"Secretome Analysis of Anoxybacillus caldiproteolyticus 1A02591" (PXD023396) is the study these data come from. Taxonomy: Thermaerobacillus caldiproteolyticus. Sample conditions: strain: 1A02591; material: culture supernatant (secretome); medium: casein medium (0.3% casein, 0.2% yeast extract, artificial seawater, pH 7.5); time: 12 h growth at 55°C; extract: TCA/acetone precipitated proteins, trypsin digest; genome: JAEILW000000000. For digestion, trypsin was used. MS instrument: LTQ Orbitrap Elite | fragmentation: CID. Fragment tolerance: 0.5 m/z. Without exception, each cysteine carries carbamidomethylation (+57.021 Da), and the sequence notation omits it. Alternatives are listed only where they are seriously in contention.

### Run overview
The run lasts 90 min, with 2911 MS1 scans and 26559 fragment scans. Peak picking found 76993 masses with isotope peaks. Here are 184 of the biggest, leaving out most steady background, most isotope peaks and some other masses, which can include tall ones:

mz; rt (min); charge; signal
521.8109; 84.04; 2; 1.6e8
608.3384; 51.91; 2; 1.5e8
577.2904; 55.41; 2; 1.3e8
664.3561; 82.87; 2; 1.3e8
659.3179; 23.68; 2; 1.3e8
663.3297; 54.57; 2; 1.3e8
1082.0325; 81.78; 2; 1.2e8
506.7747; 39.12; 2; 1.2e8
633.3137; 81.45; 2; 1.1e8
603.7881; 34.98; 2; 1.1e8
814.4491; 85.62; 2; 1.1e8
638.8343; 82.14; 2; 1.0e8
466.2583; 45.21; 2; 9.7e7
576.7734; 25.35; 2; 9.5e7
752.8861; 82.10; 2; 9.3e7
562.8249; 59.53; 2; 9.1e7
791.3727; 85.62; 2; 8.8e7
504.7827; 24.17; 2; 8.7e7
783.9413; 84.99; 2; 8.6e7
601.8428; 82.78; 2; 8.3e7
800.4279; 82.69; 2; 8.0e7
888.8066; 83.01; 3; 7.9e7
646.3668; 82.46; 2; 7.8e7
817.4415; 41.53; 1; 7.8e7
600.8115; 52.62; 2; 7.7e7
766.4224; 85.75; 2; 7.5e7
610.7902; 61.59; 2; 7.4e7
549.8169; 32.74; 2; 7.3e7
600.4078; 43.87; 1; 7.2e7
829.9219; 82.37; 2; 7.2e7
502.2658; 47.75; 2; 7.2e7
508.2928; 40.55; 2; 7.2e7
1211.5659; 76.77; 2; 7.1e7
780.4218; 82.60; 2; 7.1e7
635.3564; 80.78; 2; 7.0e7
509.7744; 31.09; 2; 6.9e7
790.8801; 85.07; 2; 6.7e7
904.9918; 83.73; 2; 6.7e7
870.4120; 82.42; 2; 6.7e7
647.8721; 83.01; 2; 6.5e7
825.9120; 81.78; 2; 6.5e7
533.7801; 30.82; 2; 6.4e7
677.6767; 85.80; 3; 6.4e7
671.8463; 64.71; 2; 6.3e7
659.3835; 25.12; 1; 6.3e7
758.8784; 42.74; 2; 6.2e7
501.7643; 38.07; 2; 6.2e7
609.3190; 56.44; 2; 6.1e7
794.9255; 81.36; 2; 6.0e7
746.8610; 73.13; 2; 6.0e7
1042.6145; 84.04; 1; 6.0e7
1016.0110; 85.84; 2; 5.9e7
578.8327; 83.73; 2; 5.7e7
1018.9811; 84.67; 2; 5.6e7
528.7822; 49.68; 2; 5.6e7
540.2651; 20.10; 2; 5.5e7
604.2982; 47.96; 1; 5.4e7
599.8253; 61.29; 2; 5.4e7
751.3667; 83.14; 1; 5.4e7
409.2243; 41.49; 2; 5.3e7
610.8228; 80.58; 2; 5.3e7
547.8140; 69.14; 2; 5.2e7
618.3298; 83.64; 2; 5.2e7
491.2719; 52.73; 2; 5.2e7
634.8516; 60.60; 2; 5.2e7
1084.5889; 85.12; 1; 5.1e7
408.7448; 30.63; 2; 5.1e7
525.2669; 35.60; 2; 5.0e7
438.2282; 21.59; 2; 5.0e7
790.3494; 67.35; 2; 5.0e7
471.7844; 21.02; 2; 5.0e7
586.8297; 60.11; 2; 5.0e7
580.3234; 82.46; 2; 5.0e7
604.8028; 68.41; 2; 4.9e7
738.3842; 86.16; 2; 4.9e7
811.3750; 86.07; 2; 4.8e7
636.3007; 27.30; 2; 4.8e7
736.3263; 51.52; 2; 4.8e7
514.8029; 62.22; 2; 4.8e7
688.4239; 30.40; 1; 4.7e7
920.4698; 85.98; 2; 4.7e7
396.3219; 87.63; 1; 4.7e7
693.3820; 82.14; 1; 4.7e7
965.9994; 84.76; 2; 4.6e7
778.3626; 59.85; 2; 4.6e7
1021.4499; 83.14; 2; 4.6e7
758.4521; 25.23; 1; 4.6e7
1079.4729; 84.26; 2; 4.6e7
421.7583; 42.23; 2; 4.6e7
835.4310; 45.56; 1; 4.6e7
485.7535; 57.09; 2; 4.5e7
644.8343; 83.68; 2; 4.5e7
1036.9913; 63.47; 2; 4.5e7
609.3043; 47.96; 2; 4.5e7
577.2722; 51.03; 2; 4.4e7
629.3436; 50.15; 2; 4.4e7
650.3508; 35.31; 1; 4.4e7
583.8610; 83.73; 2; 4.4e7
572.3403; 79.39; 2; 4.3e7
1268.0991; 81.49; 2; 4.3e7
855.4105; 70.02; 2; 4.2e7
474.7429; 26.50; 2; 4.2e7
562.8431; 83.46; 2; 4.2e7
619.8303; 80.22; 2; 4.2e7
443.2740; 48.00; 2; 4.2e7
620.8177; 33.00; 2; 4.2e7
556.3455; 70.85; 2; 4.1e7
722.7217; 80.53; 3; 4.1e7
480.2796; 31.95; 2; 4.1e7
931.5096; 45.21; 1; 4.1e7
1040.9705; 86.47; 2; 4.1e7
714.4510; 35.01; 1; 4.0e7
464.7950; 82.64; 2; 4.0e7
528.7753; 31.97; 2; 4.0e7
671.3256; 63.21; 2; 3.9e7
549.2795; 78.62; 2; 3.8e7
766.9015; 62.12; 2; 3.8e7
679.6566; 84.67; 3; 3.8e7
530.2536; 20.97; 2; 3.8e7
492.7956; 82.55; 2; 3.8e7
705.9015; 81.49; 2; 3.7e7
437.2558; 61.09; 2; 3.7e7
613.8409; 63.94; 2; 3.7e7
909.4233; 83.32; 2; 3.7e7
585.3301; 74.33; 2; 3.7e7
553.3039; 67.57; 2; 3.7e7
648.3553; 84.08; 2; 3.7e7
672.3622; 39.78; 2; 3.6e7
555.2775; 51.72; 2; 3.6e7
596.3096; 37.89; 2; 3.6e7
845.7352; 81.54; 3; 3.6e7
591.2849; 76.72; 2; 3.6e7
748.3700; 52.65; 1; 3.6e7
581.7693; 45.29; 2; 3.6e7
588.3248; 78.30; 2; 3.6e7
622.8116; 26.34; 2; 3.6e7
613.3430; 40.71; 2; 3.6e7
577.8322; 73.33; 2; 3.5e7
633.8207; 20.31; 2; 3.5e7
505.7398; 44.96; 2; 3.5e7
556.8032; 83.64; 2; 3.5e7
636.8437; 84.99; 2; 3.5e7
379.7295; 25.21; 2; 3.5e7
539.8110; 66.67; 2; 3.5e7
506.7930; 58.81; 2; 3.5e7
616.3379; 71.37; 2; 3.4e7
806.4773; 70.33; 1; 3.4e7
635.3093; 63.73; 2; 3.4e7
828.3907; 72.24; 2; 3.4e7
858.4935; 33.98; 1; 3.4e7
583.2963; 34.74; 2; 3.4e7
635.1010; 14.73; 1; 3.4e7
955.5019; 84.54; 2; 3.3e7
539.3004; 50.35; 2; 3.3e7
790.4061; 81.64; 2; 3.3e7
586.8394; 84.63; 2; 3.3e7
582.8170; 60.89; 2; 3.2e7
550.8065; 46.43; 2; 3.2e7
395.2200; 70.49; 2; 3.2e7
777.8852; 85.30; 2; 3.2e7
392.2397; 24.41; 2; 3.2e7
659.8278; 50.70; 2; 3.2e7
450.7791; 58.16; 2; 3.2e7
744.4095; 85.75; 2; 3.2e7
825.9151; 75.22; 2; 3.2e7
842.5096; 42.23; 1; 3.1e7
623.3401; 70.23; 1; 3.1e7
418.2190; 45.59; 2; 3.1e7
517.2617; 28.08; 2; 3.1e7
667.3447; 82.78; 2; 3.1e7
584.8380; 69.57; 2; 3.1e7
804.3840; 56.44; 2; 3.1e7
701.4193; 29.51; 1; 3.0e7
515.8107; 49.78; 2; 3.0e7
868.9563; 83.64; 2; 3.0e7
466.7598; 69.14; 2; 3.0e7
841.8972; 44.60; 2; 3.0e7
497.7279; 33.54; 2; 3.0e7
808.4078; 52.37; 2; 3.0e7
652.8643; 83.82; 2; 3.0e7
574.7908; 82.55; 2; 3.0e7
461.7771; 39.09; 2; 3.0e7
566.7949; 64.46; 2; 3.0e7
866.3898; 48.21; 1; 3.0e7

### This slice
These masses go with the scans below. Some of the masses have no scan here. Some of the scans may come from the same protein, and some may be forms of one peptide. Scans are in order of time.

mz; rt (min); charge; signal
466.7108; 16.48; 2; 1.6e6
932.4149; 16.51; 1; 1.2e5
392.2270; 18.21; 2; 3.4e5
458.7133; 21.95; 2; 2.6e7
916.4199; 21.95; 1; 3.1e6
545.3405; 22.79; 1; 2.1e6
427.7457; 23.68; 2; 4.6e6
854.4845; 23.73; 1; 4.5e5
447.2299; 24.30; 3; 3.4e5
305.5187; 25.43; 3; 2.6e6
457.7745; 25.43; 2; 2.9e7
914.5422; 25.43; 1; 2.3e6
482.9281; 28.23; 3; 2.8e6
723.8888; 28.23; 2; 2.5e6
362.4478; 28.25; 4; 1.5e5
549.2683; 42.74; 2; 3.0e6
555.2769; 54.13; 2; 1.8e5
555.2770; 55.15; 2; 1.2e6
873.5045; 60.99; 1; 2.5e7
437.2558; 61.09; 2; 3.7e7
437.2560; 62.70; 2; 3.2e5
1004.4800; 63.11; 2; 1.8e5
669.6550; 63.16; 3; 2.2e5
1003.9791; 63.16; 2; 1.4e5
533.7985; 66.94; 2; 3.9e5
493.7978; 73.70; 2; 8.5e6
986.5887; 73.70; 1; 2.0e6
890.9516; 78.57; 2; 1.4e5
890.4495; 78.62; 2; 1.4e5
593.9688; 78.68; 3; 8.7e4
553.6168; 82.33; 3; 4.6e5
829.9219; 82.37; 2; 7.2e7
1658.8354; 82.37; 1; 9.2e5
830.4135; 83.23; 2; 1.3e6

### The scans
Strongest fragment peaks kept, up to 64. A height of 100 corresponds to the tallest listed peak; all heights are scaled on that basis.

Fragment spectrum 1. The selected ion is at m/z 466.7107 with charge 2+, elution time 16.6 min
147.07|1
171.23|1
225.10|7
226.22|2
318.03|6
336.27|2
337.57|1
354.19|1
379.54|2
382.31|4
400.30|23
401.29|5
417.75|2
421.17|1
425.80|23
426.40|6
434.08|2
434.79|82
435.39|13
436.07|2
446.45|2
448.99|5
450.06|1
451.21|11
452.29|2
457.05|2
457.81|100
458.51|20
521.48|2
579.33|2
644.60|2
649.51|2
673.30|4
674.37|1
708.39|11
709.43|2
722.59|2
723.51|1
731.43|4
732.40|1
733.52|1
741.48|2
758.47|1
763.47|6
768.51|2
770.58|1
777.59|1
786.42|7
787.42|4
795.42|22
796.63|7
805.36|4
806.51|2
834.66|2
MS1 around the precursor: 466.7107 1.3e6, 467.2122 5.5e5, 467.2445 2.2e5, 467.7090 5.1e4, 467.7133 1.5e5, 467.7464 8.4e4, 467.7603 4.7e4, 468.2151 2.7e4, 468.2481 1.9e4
Matched peaks:
y6 708.39
y7 +S 795.42
b2 +HS 225.10
b6 673.30
b7 +I 786.42
b3-H2O 336.27
b4-H2O 451.21
precursor-H2O 2+ 457.81
precursor-NH3 2+ 458.51
b4-H2O 13C 452.29
b6 13C 674.37
y6 13C 709.43
b7 13C 787.42
Interpretation: HSEDM(+15.99)GIK 99%
Protein: Dihydrolipoyl dehydrogenase (HNR31_000918, A0A7W0BXL3, Thermaerobacillus caldiproteolyticus)

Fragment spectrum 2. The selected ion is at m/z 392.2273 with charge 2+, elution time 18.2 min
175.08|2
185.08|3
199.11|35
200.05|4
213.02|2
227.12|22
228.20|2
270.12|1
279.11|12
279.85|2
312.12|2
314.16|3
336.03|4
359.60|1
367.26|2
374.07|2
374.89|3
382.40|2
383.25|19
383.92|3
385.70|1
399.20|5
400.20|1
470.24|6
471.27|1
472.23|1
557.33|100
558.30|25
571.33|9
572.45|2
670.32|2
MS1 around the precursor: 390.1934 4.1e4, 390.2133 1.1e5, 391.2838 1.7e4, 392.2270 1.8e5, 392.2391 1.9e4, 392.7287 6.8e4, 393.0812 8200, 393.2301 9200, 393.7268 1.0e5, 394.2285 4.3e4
Matched peaks:
y1 +R 175.08
y2 +H 312.12
y3 +S 399.20
y4 +A 470.24
y5 +S 557.33
y5 2+ 279.11
b2 +LI 227.12
b3 +S 314.16
a2 199.11
precursor-H2O 2+ 383.25
y3 13C 400.20
y4 13C 471.27
y5 13C 558.30
Interpretation: LISASHR 99%
Protein: Dihydrolipoyl dehydrogenase (HNR31_000918, A0A7W0BXL3, Thermaerobacillus caldiproteolyticus)

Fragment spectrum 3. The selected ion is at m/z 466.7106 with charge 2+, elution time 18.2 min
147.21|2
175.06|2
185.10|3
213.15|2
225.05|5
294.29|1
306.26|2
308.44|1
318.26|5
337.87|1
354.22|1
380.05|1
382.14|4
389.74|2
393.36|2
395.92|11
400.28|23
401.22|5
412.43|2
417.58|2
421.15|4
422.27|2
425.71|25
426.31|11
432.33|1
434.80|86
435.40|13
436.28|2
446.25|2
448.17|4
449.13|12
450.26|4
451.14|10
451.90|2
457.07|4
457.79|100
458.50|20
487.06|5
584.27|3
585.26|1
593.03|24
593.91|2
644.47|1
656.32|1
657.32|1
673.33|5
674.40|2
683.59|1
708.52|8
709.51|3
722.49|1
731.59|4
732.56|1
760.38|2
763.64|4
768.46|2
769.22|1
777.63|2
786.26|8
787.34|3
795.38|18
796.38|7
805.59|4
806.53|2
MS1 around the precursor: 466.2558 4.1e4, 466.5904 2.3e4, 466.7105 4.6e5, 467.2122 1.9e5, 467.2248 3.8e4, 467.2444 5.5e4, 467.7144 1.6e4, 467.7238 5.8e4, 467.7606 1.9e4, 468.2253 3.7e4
Same precursor as scan 1, but 2 min later. Recurring here: that scan's b2, b6, b7, y6 and y7.
Matched peaks:
y1 +K 147.21
y6 708.52
y7 +S 795.38
b2 +HS 225.05
b6 673.33
b7 +I 786.26
y4-H2O 446.25
b4-H2O 451.14
b7-H2O 768.46
precursor-H2O 2+ 457.79
b6 13C 674.40
y6 13C 709.51
b7 13C 787.34
y7 13C 796.38
Interpretation: HSEDM(+15.99)GIK 99%
Protein: Dihydrolipoyl dehydrogenase (HNR31_000918, A0A7W0BXL3, Thermaerobacillus caldiproteolyticus)

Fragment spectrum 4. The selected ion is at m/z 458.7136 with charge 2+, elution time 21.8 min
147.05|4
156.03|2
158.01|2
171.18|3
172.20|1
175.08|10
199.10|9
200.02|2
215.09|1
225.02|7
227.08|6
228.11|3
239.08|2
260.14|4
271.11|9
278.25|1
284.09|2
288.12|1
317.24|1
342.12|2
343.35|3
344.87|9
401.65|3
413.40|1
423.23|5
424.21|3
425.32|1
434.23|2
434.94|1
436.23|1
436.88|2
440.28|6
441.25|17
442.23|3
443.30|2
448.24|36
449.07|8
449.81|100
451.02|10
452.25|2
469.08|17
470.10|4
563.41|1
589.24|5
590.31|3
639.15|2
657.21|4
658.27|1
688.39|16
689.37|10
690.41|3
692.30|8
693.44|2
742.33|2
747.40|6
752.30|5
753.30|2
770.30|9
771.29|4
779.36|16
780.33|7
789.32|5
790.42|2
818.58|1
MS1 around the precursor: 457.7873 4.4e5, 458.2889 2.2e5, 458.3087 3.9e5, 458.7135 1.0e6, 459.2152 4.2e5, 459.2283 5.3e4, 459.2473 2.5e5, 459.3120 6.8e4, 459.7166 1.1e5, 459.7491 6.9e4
Relative to scan 3, this peptide measures about 15.99 Da lighter. Shared peaks include that scan's b2 and y1. Moved by the same mass: that scan's b6 to 657.21, b7 to 770.30, y6 to 692.30, y7 to 779.36.
Matched peaks:
y1 +K 147.05
y2 +I 260.14
y3 +G 317.24
y4 +M 448.24
y6 +ED 692.30
y7 +S 779.36
b2 +HS 225.02
b4 +ED 469.08
b6 +MG 657.21
b7 +I 770.30
b7-H2O 752.30
precursor-H2O 2+ 449.81
y4 13C 449.07
b4 13C 470.10
b6 13C 658.27
y6 13C 693.44
b7-H2O 13C 753.30
b7 13C 771.29
y7 13C 780.33
Interpretation: HSEDMGIK 99%
Protein: Dihydrolipoyl dehydrogenase (HNR31_000918, A0A7W0BXL3, Thermaerobacillus caldiproteolyticus)

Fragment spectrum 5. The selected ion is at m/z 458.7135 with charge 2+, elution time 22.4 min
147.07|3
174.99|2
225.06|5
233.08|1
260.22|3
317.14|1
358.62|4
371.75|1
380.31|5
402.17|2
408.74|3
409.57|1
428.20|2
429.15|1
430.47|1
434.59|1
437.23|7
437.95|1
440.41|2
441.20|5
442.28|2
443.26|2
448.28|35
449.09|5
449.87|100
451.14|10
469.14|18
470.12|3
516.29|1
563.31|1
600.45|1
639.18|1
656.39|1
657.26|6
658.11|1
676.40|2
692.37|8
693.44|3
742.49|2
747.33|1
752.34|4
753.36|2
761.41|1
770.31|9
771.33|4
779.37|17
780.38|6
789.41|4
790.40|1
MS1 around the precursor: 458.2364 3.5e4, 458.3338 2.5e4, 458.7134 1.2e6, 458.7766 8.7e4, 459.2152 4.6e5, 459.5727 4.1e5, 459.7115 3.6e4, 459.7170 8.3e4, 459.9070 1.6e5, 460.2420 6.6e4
Same precursor as scan 4. The peaks in common include scan 4's b4, b6, b7, y1, y2, y4, y6 and y7.
Matched peaks:
y1 +K 147.07
y2 +I 260.22
y4 +MG 448.28
y6 +ED 692.37
y7 +S 779.37
b2 +HS 225.06
b4 +ED 469.14
b6 +MG 657.26
b7 +I 770.31
b4-H2O 451.14
b7-H2O 752.34
a4 441.20
precursor-H2O 2+ 449.87
y4 13C 449.09
b4 13C 470.12
b6 13C 658.11
y6 13C 693.44
b7-H2O 13C 753.36
b7 13C 771.33
y7 13C 780.38
Interpretation: HSEDMGIK 99%
Protein: Dihydrolipoyl dehydrogenase (HNR31_000918, A0A7W0BXL3, Thermaerobacillus caldiproteolyticus)

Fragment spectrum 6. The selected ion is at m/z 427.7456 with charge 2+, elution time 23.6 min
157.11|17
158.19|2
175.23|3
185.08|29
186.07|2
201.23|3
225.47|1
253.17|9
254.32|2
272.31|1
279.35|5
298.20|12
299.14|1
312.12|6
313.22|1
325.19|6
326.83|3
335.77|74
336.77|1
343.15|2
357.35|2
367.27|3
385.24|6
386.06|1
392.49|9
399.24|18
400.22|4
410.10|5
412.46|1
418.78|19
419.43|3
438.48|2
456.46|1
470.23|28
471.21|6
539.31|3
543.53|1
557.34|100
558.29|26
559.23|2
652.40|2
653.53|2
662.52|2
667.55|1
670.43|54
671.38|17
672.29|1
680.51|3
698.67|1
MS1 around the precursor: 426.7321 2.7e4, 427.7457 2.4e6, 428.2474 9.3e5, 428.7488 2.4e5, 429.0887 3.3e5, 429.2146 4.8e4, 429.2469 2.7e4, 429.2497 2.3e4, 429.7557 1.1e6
Compared with scan 2, the neutral mass is about 71.04 Da heavier. Recurring here: that scan's y1, y2, y3, y4, y5 and y5 2+. Moved by the same mass: scan 2's b2 to 298.20 (b3 here), b3 to 385.24 (b4 here).
Matched peaks:
y1 +R 175.23
y2 +H 312.12
y3 +S 399.24
y4 +A 470.23
y5 +S 557.34
y5 2+ 279.35
y6 +I 670.43
y6 2+ 335.77
y7 2+ +L 392.49
b2 +AL 185.08
b3 +I 298.20
b4 +S 385.24
b7 +ASH 680.51
y5-H2O 539.31
b4-H2O 367.27
a4 357.35
a2 or y1-H2O 157.11
precursor-H2O 2+ 418.78
b4 13C 386.06
y3 13C 400.22
y4 13C 471.21
y5 13C 558.29
y6 13C 671.38
Interpretation: ALISASHR 99%
Protein: Dihydrolipoyl dehydrogenase (HNR31_000918, A0A7W0BXL3, Thermaerobacillus caldiproteolyticus)

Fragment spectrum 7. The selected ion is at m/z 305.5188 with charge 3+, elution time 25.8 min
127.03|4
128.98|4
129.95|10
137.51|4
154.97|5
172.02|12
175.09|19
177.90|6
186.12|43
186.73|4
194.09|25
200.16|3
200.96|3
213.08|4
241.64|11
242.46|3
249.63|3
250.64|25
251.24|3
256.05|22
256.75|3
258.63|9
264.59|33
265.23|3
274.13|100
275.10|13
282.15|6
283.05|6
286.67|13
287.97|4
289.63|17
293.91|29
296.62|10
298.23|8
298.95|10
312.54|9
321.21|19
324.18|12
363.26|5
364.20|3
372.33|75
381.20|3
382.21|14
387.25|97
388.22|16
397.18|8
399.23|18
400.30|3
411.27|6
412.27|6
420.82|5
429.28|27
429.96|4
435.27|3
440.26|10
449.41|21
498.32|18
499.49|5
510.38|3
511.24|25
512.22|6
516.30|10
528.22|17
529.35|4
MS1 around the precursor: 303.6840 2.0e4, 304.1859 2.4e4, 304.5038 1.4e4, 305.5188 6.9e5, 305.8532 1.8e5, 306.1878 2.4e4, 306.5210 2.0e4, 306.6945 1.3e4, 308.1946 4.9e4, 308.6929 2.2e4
Matched peaks:
y1 +R 175.09
y2 +V 274.13
y3 +I 387.25
y3 2+ 194.09
y4 +E 516.30
y4 2+ 258.63
y6 2+ +KV 372.33
y7 2+ +N 429.28
b2 +GN 172.02
b4 +KV 399.23
b5 +E 528.22
b5 2+ 264.59
b6 2+ +I 321.21
b2-NH3 154.97
b3-H2O 282.15
y3 13C 388.22
b4 13C 400.30
b5 13C 529.35
Interpretation: GNKVEIVR 99%
Protein: Dihydrolipoyl dehydrogenase (HNR31_000918, A0A7W0BXL3, Thermaerobacillus caldiproteolyticus)

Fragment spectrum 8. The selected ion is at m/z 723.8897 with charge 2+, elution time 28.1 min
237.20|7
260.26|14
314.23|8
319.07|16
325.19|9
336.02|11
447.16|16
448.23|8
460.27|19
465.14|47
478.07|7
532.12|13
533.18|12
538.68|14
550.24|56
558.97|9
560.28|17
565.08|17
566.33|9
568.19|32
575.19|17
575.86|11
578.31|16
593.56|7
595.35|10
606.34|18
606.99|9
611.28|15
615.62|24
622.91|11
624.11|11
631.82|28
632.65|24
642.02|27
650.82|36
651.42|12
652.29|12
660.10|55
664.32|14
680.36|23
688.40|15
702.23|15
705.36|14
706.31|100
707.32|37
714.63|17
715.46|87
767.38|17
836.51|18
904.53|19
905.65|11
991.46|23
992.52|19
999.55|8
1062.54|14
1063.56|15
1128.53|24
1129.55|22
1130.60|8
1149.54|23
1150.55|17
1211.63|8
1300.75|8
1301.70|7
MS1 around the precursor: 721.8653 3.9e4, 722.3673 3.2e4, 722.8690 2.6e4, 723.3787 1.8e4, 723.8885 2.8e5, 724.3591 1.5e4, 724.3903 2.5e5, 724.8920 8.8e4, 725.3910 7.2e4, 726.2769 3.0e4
Against scan 6, this peptide measures about 592.29 Da heavier. Recurring here: scan 6's b7. Shifted by that mass: scan 6's y1 to 767.38 (y6 here), y2 to 904.53 (y7 here), y3 to 991.46 (y8 here), y4 to 1062.54 (y9 here), y5 to 1149.54 (y10 here).
Matched peaks:
y3 +TAK 319.07
y4 +E 448.23
y5 +Y 611.28
y6 +R 767.38
y7 +H 904.53
y8 +S 991.46
y9 +A 1062.54
y10 +S 1149.54
y10 2+ 575.19
y11 2+ +I 631.82
y12 2+ +L 688.40
b7 680.36
b8 +R 836.51
b9 +Y 999.55
b10 +E 1128.53
b12 +TA 1300.75
b12 2+ 650.82
b11-H2O 1211.63
y7 13C 905.65
b10 13C 1129.55
y10 13C 1150.55
b12 13C 1301.70
Interpretation: ALISASHRYETAK 99%
Protein: Dihydrolipoyl dehydrogenase (HNR31_000918, A0A7W0BXL3, Thermaerobacillus caldiproteolyticus)

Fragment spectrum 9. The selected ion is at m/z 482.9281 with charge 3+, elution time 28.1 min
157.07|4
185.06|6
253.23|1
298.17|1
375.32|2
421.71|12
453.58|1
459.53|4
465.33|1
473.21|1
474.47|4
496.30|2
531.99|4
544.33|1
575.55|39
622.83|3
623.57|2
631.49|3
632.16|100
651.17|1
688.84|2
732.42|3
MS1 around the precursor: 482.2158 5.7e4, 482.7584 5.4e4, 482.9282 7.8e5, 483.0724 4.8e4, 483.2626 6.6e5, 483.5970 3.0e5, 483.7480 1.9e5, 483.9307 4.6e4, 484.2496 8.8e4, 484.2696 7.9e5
The same neutral mass as scan 8, in a different charge state and at about the same time. The peaks in common include scan 8's y10 2+, y11 2+ and y12 2+.
Matched peaks:
y8 2+ 496.30
y9 2+ +A 531.99
y10 2+ +S 575.55
y11 2+ +I 632.16
y11 3+ 421.71
y12 2+ +L 688.84
y12 3+ 459.53
b2 +AL 185.06
b3 +I 298.17
y6-H2O 2+ 375.32
y11-H2O 2+ 622.83
a2 157.07
Interpretation: ALISASHRYETAK 99%
Protein: Dihydrolipoyl dehydrogenase (HNR31_000918, A0A7W0BXL3, Thermaerobacillus caldiproteolyticus)

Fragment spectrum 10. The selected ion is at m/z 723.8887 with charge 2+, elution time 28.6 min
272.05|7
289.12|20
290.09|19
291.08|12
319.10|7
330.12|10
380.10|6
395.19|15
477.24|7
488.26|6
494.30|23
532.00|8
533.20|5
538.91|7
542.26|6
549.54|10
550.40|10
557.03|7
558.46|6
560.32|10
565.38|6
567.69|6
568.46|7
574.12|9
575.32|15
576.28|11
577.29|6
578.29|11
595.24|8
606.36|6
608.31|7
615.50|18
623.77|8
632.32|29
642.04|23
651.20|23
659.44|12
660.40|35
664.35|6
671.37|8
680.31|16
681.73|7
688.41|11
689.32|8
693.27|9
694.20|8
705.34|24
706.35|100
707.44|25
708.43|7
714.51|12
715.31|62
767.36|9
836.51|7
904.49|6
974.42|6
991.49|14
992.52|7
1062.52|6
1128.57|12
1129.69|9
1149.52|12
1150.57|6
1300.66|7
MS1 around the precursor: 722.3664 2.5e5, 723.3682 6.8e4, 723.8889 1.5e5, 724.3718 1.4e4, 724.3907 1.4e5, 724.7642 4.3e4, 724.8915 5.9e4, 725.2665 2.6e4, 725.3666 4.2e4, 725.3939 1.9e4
Same neutral mass as scan 9, in a different charge state. Recurring here: that scan's y9 2+, y10 2+ and y12 2+.
Matched peaks:
y3 +TAK 319.10
y6 +RYE 767.36
y7 +H 904.49
y8 +S 991.49
y9 +A 1062.52
y9 2+ 532.00
y10 +S 1149.52
y10 2+ 575.32
y12 2+ +LI 688.41
b7 680.31
b8 +R 836.51
b10 +YE 1128.57
b11 2+ +T 615.50
b12 +A 1300.66
y8-NH3 974.42
y8 13C 992.52
b10 13C 1129.69
y10 13C 1150.57
Interpretation: ALISASHRYETAK 99%
Protein: Dihydrolipoyl dehydrogenase (HNR31_000918, A0A7W0BXL3, Thermaerobacillus caldiproteolyticus)

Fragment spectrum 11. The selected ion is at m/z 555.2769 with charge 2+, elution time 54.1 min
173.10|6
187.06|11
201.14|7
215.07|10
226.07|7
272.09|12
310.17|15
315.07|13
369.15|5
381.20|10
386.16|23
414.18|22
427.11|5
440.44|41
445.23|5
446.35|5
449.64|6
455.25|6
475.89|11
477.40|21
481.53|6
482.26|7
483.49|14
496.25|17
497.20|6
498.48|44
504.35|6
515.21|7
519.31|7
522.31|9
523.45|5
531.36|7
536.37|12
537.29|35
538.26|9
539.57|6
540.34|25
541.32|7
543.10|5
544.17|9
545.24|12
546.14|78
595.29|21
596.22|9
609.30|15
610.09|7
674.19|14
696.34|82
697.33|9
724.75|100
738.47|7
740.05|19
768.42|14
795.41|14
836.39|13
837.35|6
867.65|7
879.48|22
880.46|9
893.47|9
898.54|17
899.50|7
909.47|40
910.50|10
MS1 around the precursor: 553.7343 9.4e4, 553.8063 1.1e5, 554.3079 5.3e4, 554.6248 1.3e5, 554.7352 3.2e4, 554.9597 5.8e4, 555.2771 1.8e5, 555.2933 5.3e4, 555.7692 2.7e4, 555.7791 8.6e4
Matched peaks:
y3 +FSK 381.20
y4 +D 496.25
y5 +V 595.29
y6 +T 696.34
y7 +V 795.41
y8 +N 909.47
y8 2+ 455.25
b2 +AE 201.14
b3 +N 315.07
b4 +V 414.18
b5 +T 515.21
a2 173.10
a4 386.16
precursor-H2O 2+ 546.14
y5 13C 596.22
y6 13C 697.33
y8 13C 910.50
Interpretation: AENVTVDFSK 99%
Protein: Dihydrolipoyl dehydrogenase (HNR31_000918, A0A7W0BXL3, Thermaerobacillus caldiproteolyticus)

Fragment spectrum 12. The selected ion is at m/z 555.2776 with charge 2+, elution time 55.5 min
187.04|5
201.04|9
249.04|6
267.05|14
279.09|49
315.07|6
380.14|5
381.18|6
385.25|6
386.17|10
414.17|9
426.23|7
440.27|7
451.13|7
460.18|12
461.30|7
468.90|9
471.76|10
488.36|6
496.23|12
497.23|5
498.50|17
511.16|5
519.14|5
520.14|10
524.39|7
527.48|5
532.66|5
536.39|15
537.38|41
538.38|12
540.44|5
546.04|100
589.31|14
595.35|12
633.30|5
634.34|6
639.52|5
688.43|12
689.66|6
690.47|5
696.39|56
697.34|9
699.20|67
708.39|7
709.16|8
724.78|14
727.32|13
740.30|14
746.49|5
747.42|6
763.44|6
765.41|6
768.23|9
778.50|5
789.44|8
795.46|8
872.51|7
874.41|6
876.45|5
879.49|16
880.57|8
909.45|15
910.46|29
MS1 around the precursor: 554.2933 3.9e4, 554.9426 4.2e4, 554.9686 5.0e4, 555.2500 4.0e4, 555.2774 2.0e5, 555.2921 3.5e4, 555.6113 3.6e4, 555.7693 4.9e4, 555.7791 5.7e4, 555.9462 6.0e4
Same precursor as scan 11. Recurring here: scan 11's b3, b4, y3, y4, y5, y6, y7 and y8.
Matched peaks:
y3 +FSK 381.18
y4 +D 496.23
y5 +V 595.35
y6 +T 696.39
y7 +V 795.46
y8 +N 909.45
b2 +AE 201.04
b3 +N 315.07
b4 +V 414.17
b8 876.45
a4 386.17
precursor-H2O 2+ 546.04
y6 13C 697.34
Interpretation: AENVTVDFSK 99%
Protein: Dihydrolipoyl dehydrogenase (HNR31_000918, A0A7W0BXL3, Thermaerobacillus caldiproteolyticus)

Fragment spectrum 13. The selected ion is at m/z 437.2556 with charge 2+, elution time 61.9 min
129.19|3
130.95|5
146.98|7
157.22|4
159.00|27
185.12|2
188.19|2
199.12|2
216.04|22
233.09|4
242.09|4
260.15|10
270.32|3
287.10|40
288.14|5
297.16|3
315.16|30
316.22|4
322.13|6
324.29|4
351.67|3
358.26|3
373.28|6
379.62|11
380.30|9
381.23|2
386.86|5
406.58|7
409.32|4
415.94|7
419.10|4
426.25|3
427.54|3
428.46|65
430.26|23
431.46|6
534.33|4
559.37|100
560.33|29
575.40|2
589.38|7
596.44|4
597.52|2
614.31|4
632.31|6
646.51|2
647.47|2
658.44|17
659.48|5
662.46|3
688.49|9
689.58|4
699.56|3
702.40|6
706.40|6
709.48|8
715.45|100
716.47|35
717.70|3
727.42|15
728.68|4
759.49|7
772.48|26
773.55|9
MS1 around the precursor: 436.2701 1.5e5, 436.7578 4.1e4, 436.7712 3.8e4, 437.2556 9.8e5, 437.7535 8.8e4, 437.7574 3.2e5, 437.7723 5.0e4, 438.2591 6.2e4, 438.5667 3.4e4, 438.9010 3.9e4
Matched peaks:
y2 +LK 260.15
y3 +L 373.28
y4 +G 430.26
y5 +E 559.37
y6 +V 658.44
y7 +G 715.45
y8 +G 772.48
b2 +TG 159.00
b3 +G 216.04
b4 +V 315.16
b7 +EGL 614.31
b8 +L 727.42
b4-H2O 297.16
b5-H2O 426.25
b8-H2O 709.48
a3 188.19
precursor-H2O 2+ 428.46
y4 13C 431.46
y5 13C 560.33
y6 13C 659.48
y7 13C 716.47
y8 13C 773.55
Interpretation: TGGVEGLLK 99%
Protein: Dihydrolipoyl dehydrogenase (HNR31_000918, A0A7W0BXL3, Thermaerobacillus caldiproteolyticus)

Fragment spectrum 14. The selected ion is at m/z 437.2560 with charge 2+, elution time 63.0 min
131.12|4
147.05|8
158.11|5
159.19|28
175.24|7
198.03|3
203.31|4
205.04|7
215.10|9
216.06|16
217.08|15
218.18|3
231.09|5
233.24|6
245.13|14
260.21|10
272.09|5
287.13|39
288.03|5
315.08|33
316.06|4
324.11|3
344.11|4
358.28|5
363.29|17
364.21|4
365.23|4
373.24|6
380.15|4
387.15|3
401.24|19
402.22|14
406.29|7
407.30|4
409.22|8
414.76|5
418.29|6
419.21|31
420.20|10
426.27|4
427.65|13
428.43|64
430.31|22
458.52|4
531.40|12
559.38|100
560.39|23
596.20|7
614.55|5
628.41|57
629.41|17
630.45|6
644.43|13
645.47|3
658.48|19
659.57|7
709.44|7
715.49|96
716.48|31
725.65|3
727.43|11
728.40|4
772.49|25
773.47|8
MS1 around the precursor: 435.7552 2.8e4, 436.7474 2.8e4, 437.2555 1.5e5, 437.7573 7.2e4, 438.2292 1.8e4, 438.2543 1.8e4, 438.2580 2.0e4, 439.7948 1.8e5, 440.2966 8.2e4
Same precursor as scan 13. Recurring here: that scan's b8, y2, y3, y4, y5, y6, y7 and y8.
Matched peaks:
y1 +K 147.05
y2 +L 260.21
y3 +L 373.24
y4 +G 430.31
y5 +E 559.38
y6 +V 658.48
y7 +G 715.49
y7 2+ 358.28
y8 +G 772.49
b2 +TG 159.19
b3 +G 216.06
b4 +V 315.08
b8 727.43
b3-H2O 198.03
b5-H2O 426.27
b8-H2O 709.44
a2 131.12
precursor-H2O 2+ 428.43
y5 13C 560.39
y6 13C 659.57
y7 13C 716.48
b8 13C 728.40
y8 13C 773.47
Interpretation: TGGVEGLLK 99%
Protein: Dihydrolipoyl dehydrogenase (HNR31_000918, A0A7W0BXL3, Thermaerobacillus caldiproteolyticus)

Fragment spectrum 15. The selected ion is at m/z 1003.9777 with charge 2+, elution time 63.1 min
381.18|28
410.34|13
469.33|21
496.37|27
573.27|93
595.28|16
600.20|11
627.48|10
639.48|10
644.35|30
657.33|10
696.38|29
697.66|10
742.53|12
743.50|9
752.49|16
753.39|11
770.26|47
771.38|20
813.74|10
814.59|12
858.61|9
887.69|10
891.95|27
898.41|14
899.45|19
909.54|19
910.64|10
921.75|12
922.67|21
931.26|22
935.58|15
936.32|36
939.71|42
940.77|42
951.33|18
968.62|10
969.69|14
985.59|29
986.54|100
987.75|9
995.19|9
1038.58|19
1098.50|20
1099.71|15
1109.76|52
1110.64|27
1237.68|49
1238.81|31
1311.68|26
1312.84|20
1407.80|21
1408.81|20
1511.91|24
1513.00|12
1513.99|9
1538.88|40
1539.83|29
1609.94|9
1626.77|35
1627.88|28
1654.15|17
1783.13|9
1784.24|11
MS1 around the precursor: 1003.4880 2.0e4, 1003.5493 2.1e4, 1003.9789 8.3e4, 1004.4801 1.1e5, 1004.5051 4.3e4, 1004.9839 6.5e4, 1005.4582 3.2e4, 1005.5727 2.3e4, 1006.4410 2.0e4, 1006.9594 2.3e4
Compared with scan 12, this peptide measures about 897.40 Da heavier. The peaks in common include that scan's y3, y4, y5, y6 and y8. Moved by the same mass: that scan's b2 to 1098.50 (b10 here), b4 to 1311.68 (b12 here).
Matched peaks:
y3 +FSK 381.18
y4 +D 496.37
y5 +V 595.28
y6 +T 696.38
y8 +NV 909.54
y9 +E 1038.58
y10 +A 1109.76
y11 +K 1237.68
y13 +GI 1407.80
y14 +M 1538.88
y16 +ED 1783.13
y16 2+ 891.95
y17 2+ +S 935.58
b4 469.33
b5 +M 600.20
b6 +G 657.33
b8 +IK 898.41
b9 +A 969.69
b10 +E 1098.50
b12 +NV 1311.68
b14 +TV 1511.91
b15 +D 1626.77
b16 2+ +F 887.69
b6-H2O 639.48
b7-H2O 752.49
b15-NH3 1609.94
a7 742.53
b7 or y14 2+ 770.26
precursor-H2O 2+ 995.19
y8 13C 910.64
y10 13C 1110.64
y11 13C 1238.81
b12 13C 1312.84
y13 13C 1408.81
b14 13C 1513.00
y14 13C 1539.83
b15 13C 1627.88
y16 13C 1784.24
Interpretation: HSEDMGIKAENVTVDFSK 99%
Protein: Dihydrolipoyl dehydrogenase (HNR31_000918, A0A7W0BXL3, Thermaerobacillus caldiproteolyticus)

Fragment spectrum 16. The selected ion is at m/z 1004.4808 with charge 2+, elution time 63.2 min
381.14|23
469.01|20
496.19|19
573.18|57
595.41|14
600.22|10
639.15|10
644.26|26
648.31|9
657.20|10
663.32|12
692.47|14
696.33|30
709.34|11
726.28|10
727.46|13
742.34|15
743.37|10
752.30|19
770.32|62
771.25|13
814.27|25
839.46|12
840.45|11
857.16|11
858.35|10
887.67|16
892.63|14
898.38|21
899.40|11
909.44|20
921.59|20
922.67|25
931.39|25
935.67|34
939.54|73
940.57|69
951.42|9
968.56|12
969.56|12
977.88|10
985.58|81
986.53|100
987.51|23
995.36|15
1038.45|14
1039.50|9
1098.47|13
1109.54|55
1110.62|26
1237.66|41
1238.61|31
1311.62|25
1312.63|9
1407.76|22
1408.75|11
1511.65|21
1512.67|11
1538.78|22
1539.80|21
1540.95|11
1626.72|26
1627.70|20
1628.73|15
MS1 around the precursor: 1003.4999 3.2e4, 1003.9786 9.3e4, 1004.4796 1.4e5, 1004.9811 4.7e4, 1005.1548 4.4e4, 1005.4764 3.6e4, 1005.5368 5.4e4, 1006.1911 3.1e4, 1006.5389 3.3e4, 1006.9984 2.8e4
Matched peaks:
y3 +FSK 381.14
y4 +D 496.19
y5 +V 595.41
y6 +T 696.33
y8 +NV 909.44
y9 +E 1038.45
y10 +A 1109.54
y11 +K 1237.66
y13 +GI 1407.76
y14 +M 1538.78
y17 2+ +SED 935.67
b4 469.01
b5 +M 600.22
b6 +G 657.20
b7 +I 770.32
b8 +K 898.38
b9 +A 969.56
b10 +E 1098.47
b12 +NV 1311.62
b14 +TV 1511.65
b15 +D 1626.72
b6-H2O 639.15
b7-H2O 752.30
b9-H2O 951.42
a7 742.34
b7 13C 771.25
b8 13C 899.40
y9 13C 1039.50
y10 13C 1110.62
y11 13C 1238.61
b12 13C 1312.63
y13 13C 1408.75
b14 13C 1512.67
y14 13C 1539.80
b15 13C 1627.70
Interpretation: HSEDMGIKAENVTVDFSK with an M+1 precursor 99%
Protein: Dihydrolipoyl dehydrogenase (HNR31_000918, A0A7W0BXL3, Thermaerobacillus caldiproteolyticus)

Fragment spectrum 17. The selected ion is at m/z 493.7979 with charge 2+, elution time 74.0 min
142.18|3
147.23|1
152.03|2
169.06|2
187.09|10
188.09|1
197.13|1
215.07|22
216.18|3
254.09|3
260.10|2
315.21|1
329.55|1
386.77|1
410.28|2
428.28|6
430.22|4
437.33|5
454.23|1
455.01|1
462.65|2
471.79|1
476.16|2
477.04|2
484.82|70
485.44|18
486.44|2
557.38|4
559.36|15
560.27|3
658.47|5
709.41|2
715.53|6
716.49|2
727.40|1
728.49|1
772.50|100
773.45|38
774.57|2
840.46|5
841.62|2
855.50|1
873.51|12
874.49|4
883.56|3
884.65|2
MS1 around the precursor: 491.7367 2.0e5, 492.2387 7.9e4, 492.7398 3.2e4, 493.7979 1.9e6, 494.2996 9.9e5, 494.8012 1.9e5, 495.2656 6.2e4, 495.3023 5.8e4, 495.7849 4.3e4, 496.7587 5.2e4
Relative to scan 14, the neutral mass is about 113.08 Da heavier. Recurring here: that scan's y2, y4, y5, y6, y7 and y8. Shifted by that mass: that scan's b4 to 428.28 (b5 here), b8 to 840.46 (b9 here).
Matched peaks:
y2 +LK 260.10
y4 +GL 430.22
y5 +E 559.36
y6 +V 658.47
y7 +G 715.53
y8 +G 772.50
y9 +T 873.51
y9 2+ 437.33
b2 +LT 215.07
b5 +GGV 428.28
b6 +E 557.38
b8 +GL 727.40
b9 +L 840.46
b3-H2O 254.09
b5-H2O 410.28
a2 187.09
precursor-H2O 2+ 484.82
y5 13C 560.27
y7 13C 716.49
y8 13C 773.45
b9 13C 841.62
y9 13C 874.49
Interpretation: LTGGVEGLLK 99%
Protein: Dihydrolipoyl dehydrogenase (HNR31_000918, A0A7W0BXL3, Thermaerobacillus caldiproteolyticus)

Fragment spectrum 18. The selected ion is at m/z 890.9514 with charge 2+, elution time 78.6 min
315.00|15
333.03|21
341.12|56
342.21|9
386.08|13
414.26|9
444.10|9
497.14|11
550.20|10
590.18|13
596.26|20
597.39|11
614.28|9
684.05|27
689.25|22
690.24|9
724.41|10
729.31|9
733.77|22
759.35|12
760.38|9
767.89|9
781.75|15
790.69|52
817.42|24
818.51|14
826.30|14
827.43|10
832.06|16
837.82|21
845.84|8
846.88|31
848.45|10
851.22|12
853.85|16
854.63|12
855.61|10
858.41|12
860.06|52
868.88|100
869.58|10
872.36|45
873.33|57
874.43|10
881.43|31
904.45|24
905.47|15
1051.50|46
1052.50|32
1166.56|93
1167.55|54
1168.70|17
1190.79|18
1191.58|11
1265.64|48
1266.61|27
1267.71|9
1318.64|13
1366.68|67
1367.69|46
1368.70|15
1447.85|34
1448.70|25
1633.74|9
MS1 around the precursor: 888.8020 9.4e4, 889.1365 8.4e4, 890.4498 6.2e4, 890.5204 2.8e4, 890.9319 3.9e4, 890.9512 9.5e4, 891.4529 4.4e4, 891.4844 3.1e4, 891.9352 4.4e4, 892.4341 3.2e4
Matched peaks:
y2 +WK 333.03
y4 +QE 590.18
y5 +V 689.25
y6 +K 817.42
y7 +S 904.45
y8 +F 1051.50
y9 +D 1166.56
y10 +V 1265.64
y11 +T 1366.68
y11 2+ 684.05
y13 2+ +NV 790.69
b3 +AEN 315.00
b4 +V 414.26
b6 +TV 614.28
b7 +D 729.31
b12 1318.64
b14 +EW 1633.74
b5-H2O 497.14
b6-H2O 596.26
b8-H2O 858.41
a4 386.08
b13 2+ or y12-H2O 2+ 724.41
precursor-H2O 2+ 881.43
y5 13C 690.24
y6 13C 818.51
y7 13C 905.47
y8 13C 1052.50
y9 13C 1167.55
y10 13C 1266.61
y11 13C 1367.69
Interpretation: AENVTVDFSKVQEWK with an M+1 precursor 99%
Protein: Dihydrolipoyl dehydrogenase (HNR31_000918, A0A7W0BXL3, Thermaerobacillus caldiproteolyticus)

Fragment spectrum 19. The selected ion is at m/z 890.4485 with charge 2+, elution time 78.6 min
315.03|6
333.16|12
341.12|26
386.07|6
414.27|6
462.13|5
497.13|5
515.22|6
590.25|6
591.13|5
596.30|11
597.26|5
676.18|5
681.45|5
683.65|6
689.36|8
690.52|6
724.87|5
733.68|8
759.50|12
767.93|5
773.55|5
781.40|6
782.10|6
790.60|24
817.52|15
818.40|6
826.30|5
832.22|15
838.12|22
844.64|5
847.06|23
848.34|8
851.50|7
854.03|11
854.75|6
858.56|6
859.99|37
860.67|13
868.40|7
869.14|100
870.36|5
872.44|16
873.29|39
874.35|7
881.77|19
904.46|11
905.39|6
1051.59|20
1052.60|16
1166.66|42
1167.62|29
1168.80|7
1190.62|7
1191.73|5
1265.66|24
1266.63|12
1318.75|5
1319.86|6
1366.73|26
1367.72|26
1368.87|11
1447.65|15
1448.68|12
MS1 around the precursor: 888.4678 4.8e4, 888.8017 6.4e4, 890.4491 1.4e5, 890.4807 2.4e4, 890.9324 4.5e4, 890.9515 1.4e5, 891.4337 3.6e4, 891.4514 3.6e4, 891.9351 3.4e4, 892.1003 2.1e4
Against scan 12, this peptide measures about 670.34 Da heavier. Recurring here: that scan's b3 and b4. Moved by the same mass: scan 12's y3 to 1051.59 (y8 here), y4 to 1166.66 (y9 here), y5 to 1265.66 (y10 here), y6 to 1366.73 (y11 here).
Matched peaks:
y2 +WK 333.16
y3 +E 462.13
y4 +Q 590.25
y5 +V 689.36
y6 +K 817.52
y7 +S 904.46
y8 +F 1051.59
y9 +D 1166.66
y10 +V 1265.66
y11 +T 1366.73
y12 2+ +V 733.68
y13 2+ +N 790.60
b3 +AEN 315.03
b4 +V 414.27
b5 +T 515.22
b11 1190.62
b12 +Q 1318.75
b13 +E 1447.65
y13-H2O 2+ 781.40
b5-H2O 497.13
b6-H2O 596.30
b8-H2O 858.56
a8 848.34
precursor-H2O 2+ 881.77
y6 13C 818.40
y7 13C 905.39
y8 13C 1052.60
y9 13C 1167.62
b11 13C 1191.73
y10 13C 1266.63
y11 13C 1367.72
b13 13C 1448.68
Interpretation: AENVTVDFSKVQEWK 99%
Protein: Dihydrolipoyl dehydrogenase (HNR31_000918, A0A7W0BXL3, Thermaerobacillus caldiproteolyticus)

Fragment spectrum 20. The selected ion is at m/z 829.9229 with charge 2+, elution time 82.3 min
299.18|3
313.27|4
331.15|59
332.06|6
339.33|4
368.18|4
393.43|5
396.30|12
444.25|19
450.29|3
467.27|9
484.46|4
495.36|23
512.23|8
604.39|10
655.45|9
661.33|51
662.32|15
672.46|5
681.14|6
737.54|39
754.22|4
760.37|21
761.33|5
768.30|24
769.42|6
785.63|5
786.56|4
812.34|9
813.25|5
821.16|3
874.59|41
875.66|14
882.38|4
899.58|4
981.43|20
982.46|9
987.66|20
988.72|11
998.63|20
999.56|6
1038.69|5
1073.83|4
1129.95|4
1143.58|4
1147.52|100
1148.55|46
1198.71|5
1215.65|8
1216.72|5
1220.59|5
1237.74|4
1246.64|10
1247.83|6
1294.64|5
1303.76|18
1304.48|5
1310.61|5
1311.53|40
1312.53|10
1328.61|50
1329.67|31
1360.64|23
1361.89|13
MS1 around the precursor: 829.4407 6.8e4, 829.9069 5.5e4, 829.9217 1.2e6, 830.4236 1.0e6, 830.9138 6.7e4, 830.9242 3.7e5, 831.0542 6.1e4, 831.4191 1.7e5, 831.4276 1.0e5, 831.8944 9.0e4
Matched peaks:
y3 +PSK 331.15
y4 +I 444.25
y5 +C 604.39
y6 +G 661.33
y7 +V 760.37
y8 +N 874.59
y9 +L 987.66
y10 +C 1147.52
y11 +V 1246.64
y12 +G 1303.76
y13 +G 1360.64
y14 2+ +L 737.54
b3 +ANL 299.18
b6 +GGV 512.23
b9 +CLN 899.58
b10 +V 998.63
b12 +GC 1215.65
b13 +I 1328.61
y3-H2O 313.27
b5-NH3 396.30
b6-NH3 495.36
b8-NH3 768.30
b9-NH3 882.38
b10-NH3 981.43
b13-H2O 1310.61
y6 13C 662.32
y7 13C 761.33
b8-NH3 13C 769.42
y8 13C 875.66
b10-NH3 13C 982.46
y9 13C 988.72
b10 13C 999.56
y10 13C 1148.55
b12 13C 1216.72
y11 13C 1247.83
b13 13C 1329.67
Interpretation: ANLGGVCLNVGCIPSK 99%
Protein: Dihydrolipoyl dehydrogenase (HNR31_000918, A0A7W0BXL3, Thermaerobacillus caldiproteolyticus)

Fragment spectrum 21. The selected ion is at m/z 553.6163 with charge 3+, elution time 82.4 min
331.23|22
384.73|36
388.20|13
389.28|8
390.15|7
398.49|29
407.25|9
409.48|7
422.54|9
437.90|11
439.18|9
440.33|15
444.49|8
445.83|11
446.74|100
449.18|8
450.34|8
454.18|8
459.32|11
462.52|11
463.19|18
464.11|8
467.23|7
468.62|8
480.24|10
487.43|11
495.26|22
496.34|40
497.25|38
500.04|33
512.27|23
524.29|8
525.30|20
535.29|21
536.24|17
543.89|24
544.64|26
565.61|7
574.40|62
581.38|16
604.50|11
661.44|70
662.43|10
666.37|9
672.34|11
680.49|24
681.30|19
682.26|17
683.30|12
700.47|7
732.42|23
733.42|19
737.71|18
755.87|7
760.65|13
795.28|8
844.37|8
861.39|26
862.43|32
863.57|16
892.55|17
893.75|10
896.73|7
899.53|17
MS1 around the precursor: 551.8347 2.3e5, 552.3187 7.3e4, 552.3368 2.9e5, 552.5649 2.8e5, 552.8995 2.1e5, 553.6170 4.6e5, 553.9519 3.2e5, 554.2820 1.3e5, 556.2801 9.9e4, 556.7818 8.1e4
Same neutral mass as scan 20, at another charge and at about the same time. The peaks in common include scan 20's b6, b9, y3, y4, y5, y6, y7 and y14 2+.
Matched peaks:
y3 +PSK 331.23
y4 +I 444.49
y5 +C 604.50
y6 +G 661.44
y7 +V 760.65
y8 2+ +N 437.90
y10 2+ +CL 574.40
y14 2+ 737.71
b6 512.27
b7 +C 672.34
b9 +LN 899.53
b9 2+ 450.34
b10 2+ +V 500.04
b6-NH3 495.26
y6 13C 662.43
Interpretation: ANLGGVCLNVGCIPSK 99%
Protein: Dihydrolipoyl dehydrogenase (HNR31_000918, A0A7W0BXL3, Thermaerobacillus caldiproteolyticus)

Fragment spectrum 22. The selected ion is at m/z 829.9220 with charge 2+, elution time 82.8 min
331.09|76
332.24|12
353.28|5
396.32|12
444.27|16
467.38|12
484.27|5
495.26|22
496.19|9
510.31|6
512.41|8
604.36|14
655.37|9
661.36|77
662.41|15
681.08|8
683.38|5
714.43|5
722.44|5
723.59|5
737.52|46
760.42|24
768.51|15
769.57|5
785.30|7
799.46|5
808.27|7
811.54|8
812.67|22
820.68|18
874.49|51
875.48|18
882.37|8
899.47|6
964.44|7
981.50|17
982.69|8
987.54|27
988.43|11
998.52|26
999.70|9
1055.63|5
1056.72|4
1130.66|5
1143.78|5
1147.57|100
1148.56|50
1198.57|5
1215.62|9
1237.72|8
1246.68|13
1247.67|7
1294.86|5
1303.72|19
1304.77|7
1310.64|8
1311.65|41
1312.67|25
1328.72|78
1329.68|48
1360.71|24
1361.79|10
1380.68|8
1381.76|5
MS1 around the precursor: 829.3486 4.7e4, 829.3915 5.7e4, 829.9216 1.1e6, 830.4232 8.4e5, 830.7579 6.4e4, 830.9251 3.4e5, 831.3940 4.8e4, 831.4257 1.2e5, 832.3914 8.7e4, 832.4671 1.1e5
The same precursor as scan 20. Shared peaks include that scan's y7, y8, y9, y10, y11, y12, y13 and y14 2+.
Matched peaks:
y3 +PSK 331.09
y4 +I 444.27
y5 +C 604.36
y6 +G 661.36
y7 +V 760.42
y8 +N 874.49
y9 +L 987.54
y10 +C 1147.57
y11 +V 1246.68
y12 +G 1303.72
y13 +G 1360.71
y13 2+ 681.08
y14 2+ +L 737.52
b6 512.41
b9 +CLN 899.47
b10 +V 998.52
b11 +G 1055.63
b12 +C 1215.62
b13 +I 1328.72
y10-NH3 1130.66
b5-NH3 396.32
b6-NH3 495.26
b7-NH3 655.37
b9-NH3 882.37
b10-NH3 981.50
b12-NH3 1198.57
b13-H2O 1310.64
b13-NH3 1311.65
a6 484.27
b6-NH3 13C 496.19
y6 13C 662.41
y8 13C 875.48
b10-NH3 13C 982.69
y9 13C 988.43
b10 13C 999.70
y10 13C 1148.56
y11 13C 1247.67
y12 13C 1304.77
b13-NH3 13C 1312.67
b13 13C 1329.68
y13 13C 1361.79
Interpretation: ANLGGVCLNVGCIPSK 99%
Protein: Dihydrolipoyl dehydrogenase (HNR31_000918, A0A7W0BXL3, Thermaerobacillus caldiproteolyticus)

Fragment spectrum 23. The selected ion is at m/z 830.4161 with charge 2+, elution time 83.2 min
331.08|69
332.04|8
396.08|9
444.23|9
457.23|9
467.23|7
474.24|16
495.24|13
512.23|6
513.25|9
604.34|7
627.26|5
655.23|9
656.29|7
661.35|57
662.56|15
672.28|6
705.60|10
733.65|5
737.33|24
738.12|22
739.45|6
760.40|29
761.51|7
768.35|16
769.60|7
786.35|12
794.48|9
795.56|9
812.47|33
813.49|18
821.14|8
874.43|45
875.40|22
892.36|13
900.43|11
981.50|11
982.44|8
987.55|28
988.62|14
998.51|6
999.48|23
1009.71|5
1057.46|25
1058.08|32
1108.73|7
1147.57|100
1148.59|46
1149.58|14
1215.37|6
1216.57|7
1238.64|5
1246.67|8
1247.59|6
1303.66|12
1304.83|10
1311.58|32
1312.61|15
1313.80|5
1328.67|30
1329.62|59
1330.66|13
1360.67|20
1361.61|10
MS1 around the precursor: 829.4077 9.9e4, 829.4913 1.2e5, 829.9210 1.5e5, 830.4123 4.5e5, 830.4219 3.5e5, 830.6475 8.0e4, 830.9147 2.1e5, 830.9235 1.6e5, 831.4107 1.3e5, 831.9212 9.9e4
Relative to scan 20, this peptide measures about 0.99 Da heavier. Recurring here: scan 20's y7, y8, y9, y10, y11, y12, y13 and y14 2+.
Matched peaks:
y3 +PSK 331.08
y4 +I 444.23
y5 +C 604.34
y6 +G 661.35
y7 +V 760.40
y8 +N 874.43
y9 +L 987.55
y10 +C 1147.57
y11 +V 1246.67
y12 +G 1303.66
y13 +G 1360.67
y14 2+ +L 737.33
b6 513.25
b8 +CL 786.35
b9 +N 900.43
b10 +V 999.48
b12 +GC 1216.57
b13 +I 1329.62
b6-H2O 495.24
b7-H2O 655.23
b8-H2O 768.35
b10-H2O 981.50
b13-H2O 1311.58
y7 13C 761.51
y8 13C 875.40
y9 13C 988.62
y10 13C 1148.59
y11 13C 1247.59
y12 13C 1304.83
b13 13C 1330.66
y13 13C 1361.61
Interpretation: AN(+0.98)LGGVCLNVGCIPSK 90%
Protein: Dihydrolipoyl dehydrogenase (HNR31_000918, A0A7W0BXL3, Thermaerobacillus caldiproteolyticus)

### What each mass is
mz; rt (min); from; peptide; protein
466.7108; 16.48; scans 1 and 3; HSEDM(+15.99)GIK; Dihydrolipoyl dehydrogenase (A0A7W0BXL3)
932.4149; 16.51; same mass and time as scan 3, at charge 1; HSEDM(+15.99)GIK; Dihydrolipoyl dehydrogenase (A0A7W0BXL3)
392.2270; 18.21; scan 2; LISASHR; Dihydrolipoyl dehydrogenase (A0A7W0BXL3)
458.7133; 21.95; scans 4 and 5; HSEDMGIK; Dihydrolipoyl dehydrogenase (A0A7W0BXL3)
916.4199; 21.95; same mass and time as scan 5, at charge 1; HSEDMGIK; Dihydrolipoyl dehydrogenase (A0A7W0BXL3)
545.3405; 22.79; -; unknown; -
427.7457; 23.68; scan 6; ALISASHR; Dihydrolipoyl dehydrogenase (A0A7W0BXL3)
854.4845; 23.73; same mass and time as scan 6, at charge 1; ALISASHR; Dihydrolipoyl dehydrogenase (A0A7W0BXL3)
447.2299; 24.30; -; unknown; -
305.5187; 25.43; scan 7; GNKVEIVR; Dihydrolipoyl dehydrogenase (A0A7W0BXL3)
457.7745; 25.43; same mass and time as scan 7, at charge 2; GNKVEIVR; Dihydrolipoyl dehydrogenase (A0A7W0BXL3)
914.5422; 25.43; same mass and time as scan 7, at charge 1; GNKVEIVR; Dihydrolipoyl dehydrogenase (A0A7W0BXL3)
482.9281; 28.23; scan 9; ALISASHRYETAK; Dihydrolipoyl dehydrogenase (A0A7W0BXL3)
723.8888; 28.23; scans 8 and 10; ALISASHRYETAK; Dihydrolipoyl dehydrogenase (A0A7W0BXL3)
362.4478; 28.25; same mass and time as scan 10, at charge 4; ALISASHRYETAK; Dihydrolipoyl dehydrogenase (A0A7W0BXL3)
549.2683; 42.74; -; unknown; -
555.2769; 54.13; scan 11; AENVTVDFSK; Dihydrolipoyl dehydrogenase (A0A7W0BXL3)
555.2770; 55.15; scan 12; AENVTVDFSK; Dihydrolipoyl dehydrogenase (A0A7W0BXL3)
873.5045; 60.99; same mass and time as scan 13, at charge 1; TGGVEGLLK; Dihydrolipoyl dehydrogenase (A0A7W0BXL3)
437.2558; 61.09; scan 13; TGGVEGLLK; Dihydrolipoyl dehydrogenase (A0A7W0BXL3)
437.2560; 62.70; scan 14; TGGVEGLLK; Dihydrolipoyl dehydrogenase (A0A7W0BXL3)
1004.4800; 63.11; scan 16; HSEDMGIKAENVTVDFSK with an M+1 precursor; Dihydrolipoyl dehydrogenase (A0A7W0BXL3)
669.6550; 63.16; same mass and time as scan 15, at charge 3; HSEDMGIKAENVTVDFSK; Dihydrolipoyl dehydrogenase (A0A7W0BXL3)
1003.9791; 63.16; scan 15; HSEDMGIKAENVTVDFSK; Dihydrolipoyl dehydrogenase (A0A7W0BXL3)
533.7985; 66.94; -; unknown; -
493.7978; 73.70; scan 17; LTGGVEGLLK; Dihydrolipoyl dehydrogenase (A0A7W0BXL3)
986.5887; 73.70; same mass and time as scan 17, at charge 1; LTGGVEGLLK; Dihydrolipoyl dehydrogenase (A0A7W0BXL3)
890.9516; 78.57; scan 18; AENVTVDFSKVQEWK with an M+1 precursor; Dihydrolipoyl dehydrogenase (A0A7W0BXL3)
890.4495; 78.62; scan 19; AENVTVDFSKVQEWK; Dihydrolipoyl dehydrogenase (A0A7W0BXL3)
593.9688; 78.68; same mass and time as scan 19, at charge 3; AENVTVDFSKVQEWK; Dihydrolipoyl dehydrogenase (A0A7W0BXL3)
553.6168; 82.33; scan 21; ANLGGVCLNVGCIPSK; Dihydrolipoyl dehydrogenase (A0A7W0BXL3)
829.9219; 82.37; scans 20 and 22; ANLGGVCLNVGCIPSK; Dihydrolipoyl dehydrogenase (A0A7W0BXL3)
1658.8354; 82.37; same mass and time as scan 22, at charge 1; ANLGGVCLNVGCIPSK; Dihydrolipoyl dehydrogenase (A0A7W0BXL3)
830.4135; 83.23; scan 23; AN(+0.98)LGGVCLNVGCIPSK; Dihydrolipoyl dehydrogenase (A0A7W0BXL3)

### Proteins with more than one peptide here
- Scans 1, 2, 3, 4, 5, 6, 7, 8, 9, 10, 11, 12, 13, 14, 15, 16, 17, 18, 19, 20, 21, 22 and 23: 11 peptides of Dihydrolipoyl dehydrogenase (HNR31_000918, A0A7W0BXL3, Thermaerobacillus caldiproteolyticus). These scans cover residues 41-92 and 99-116 of its 469 residues.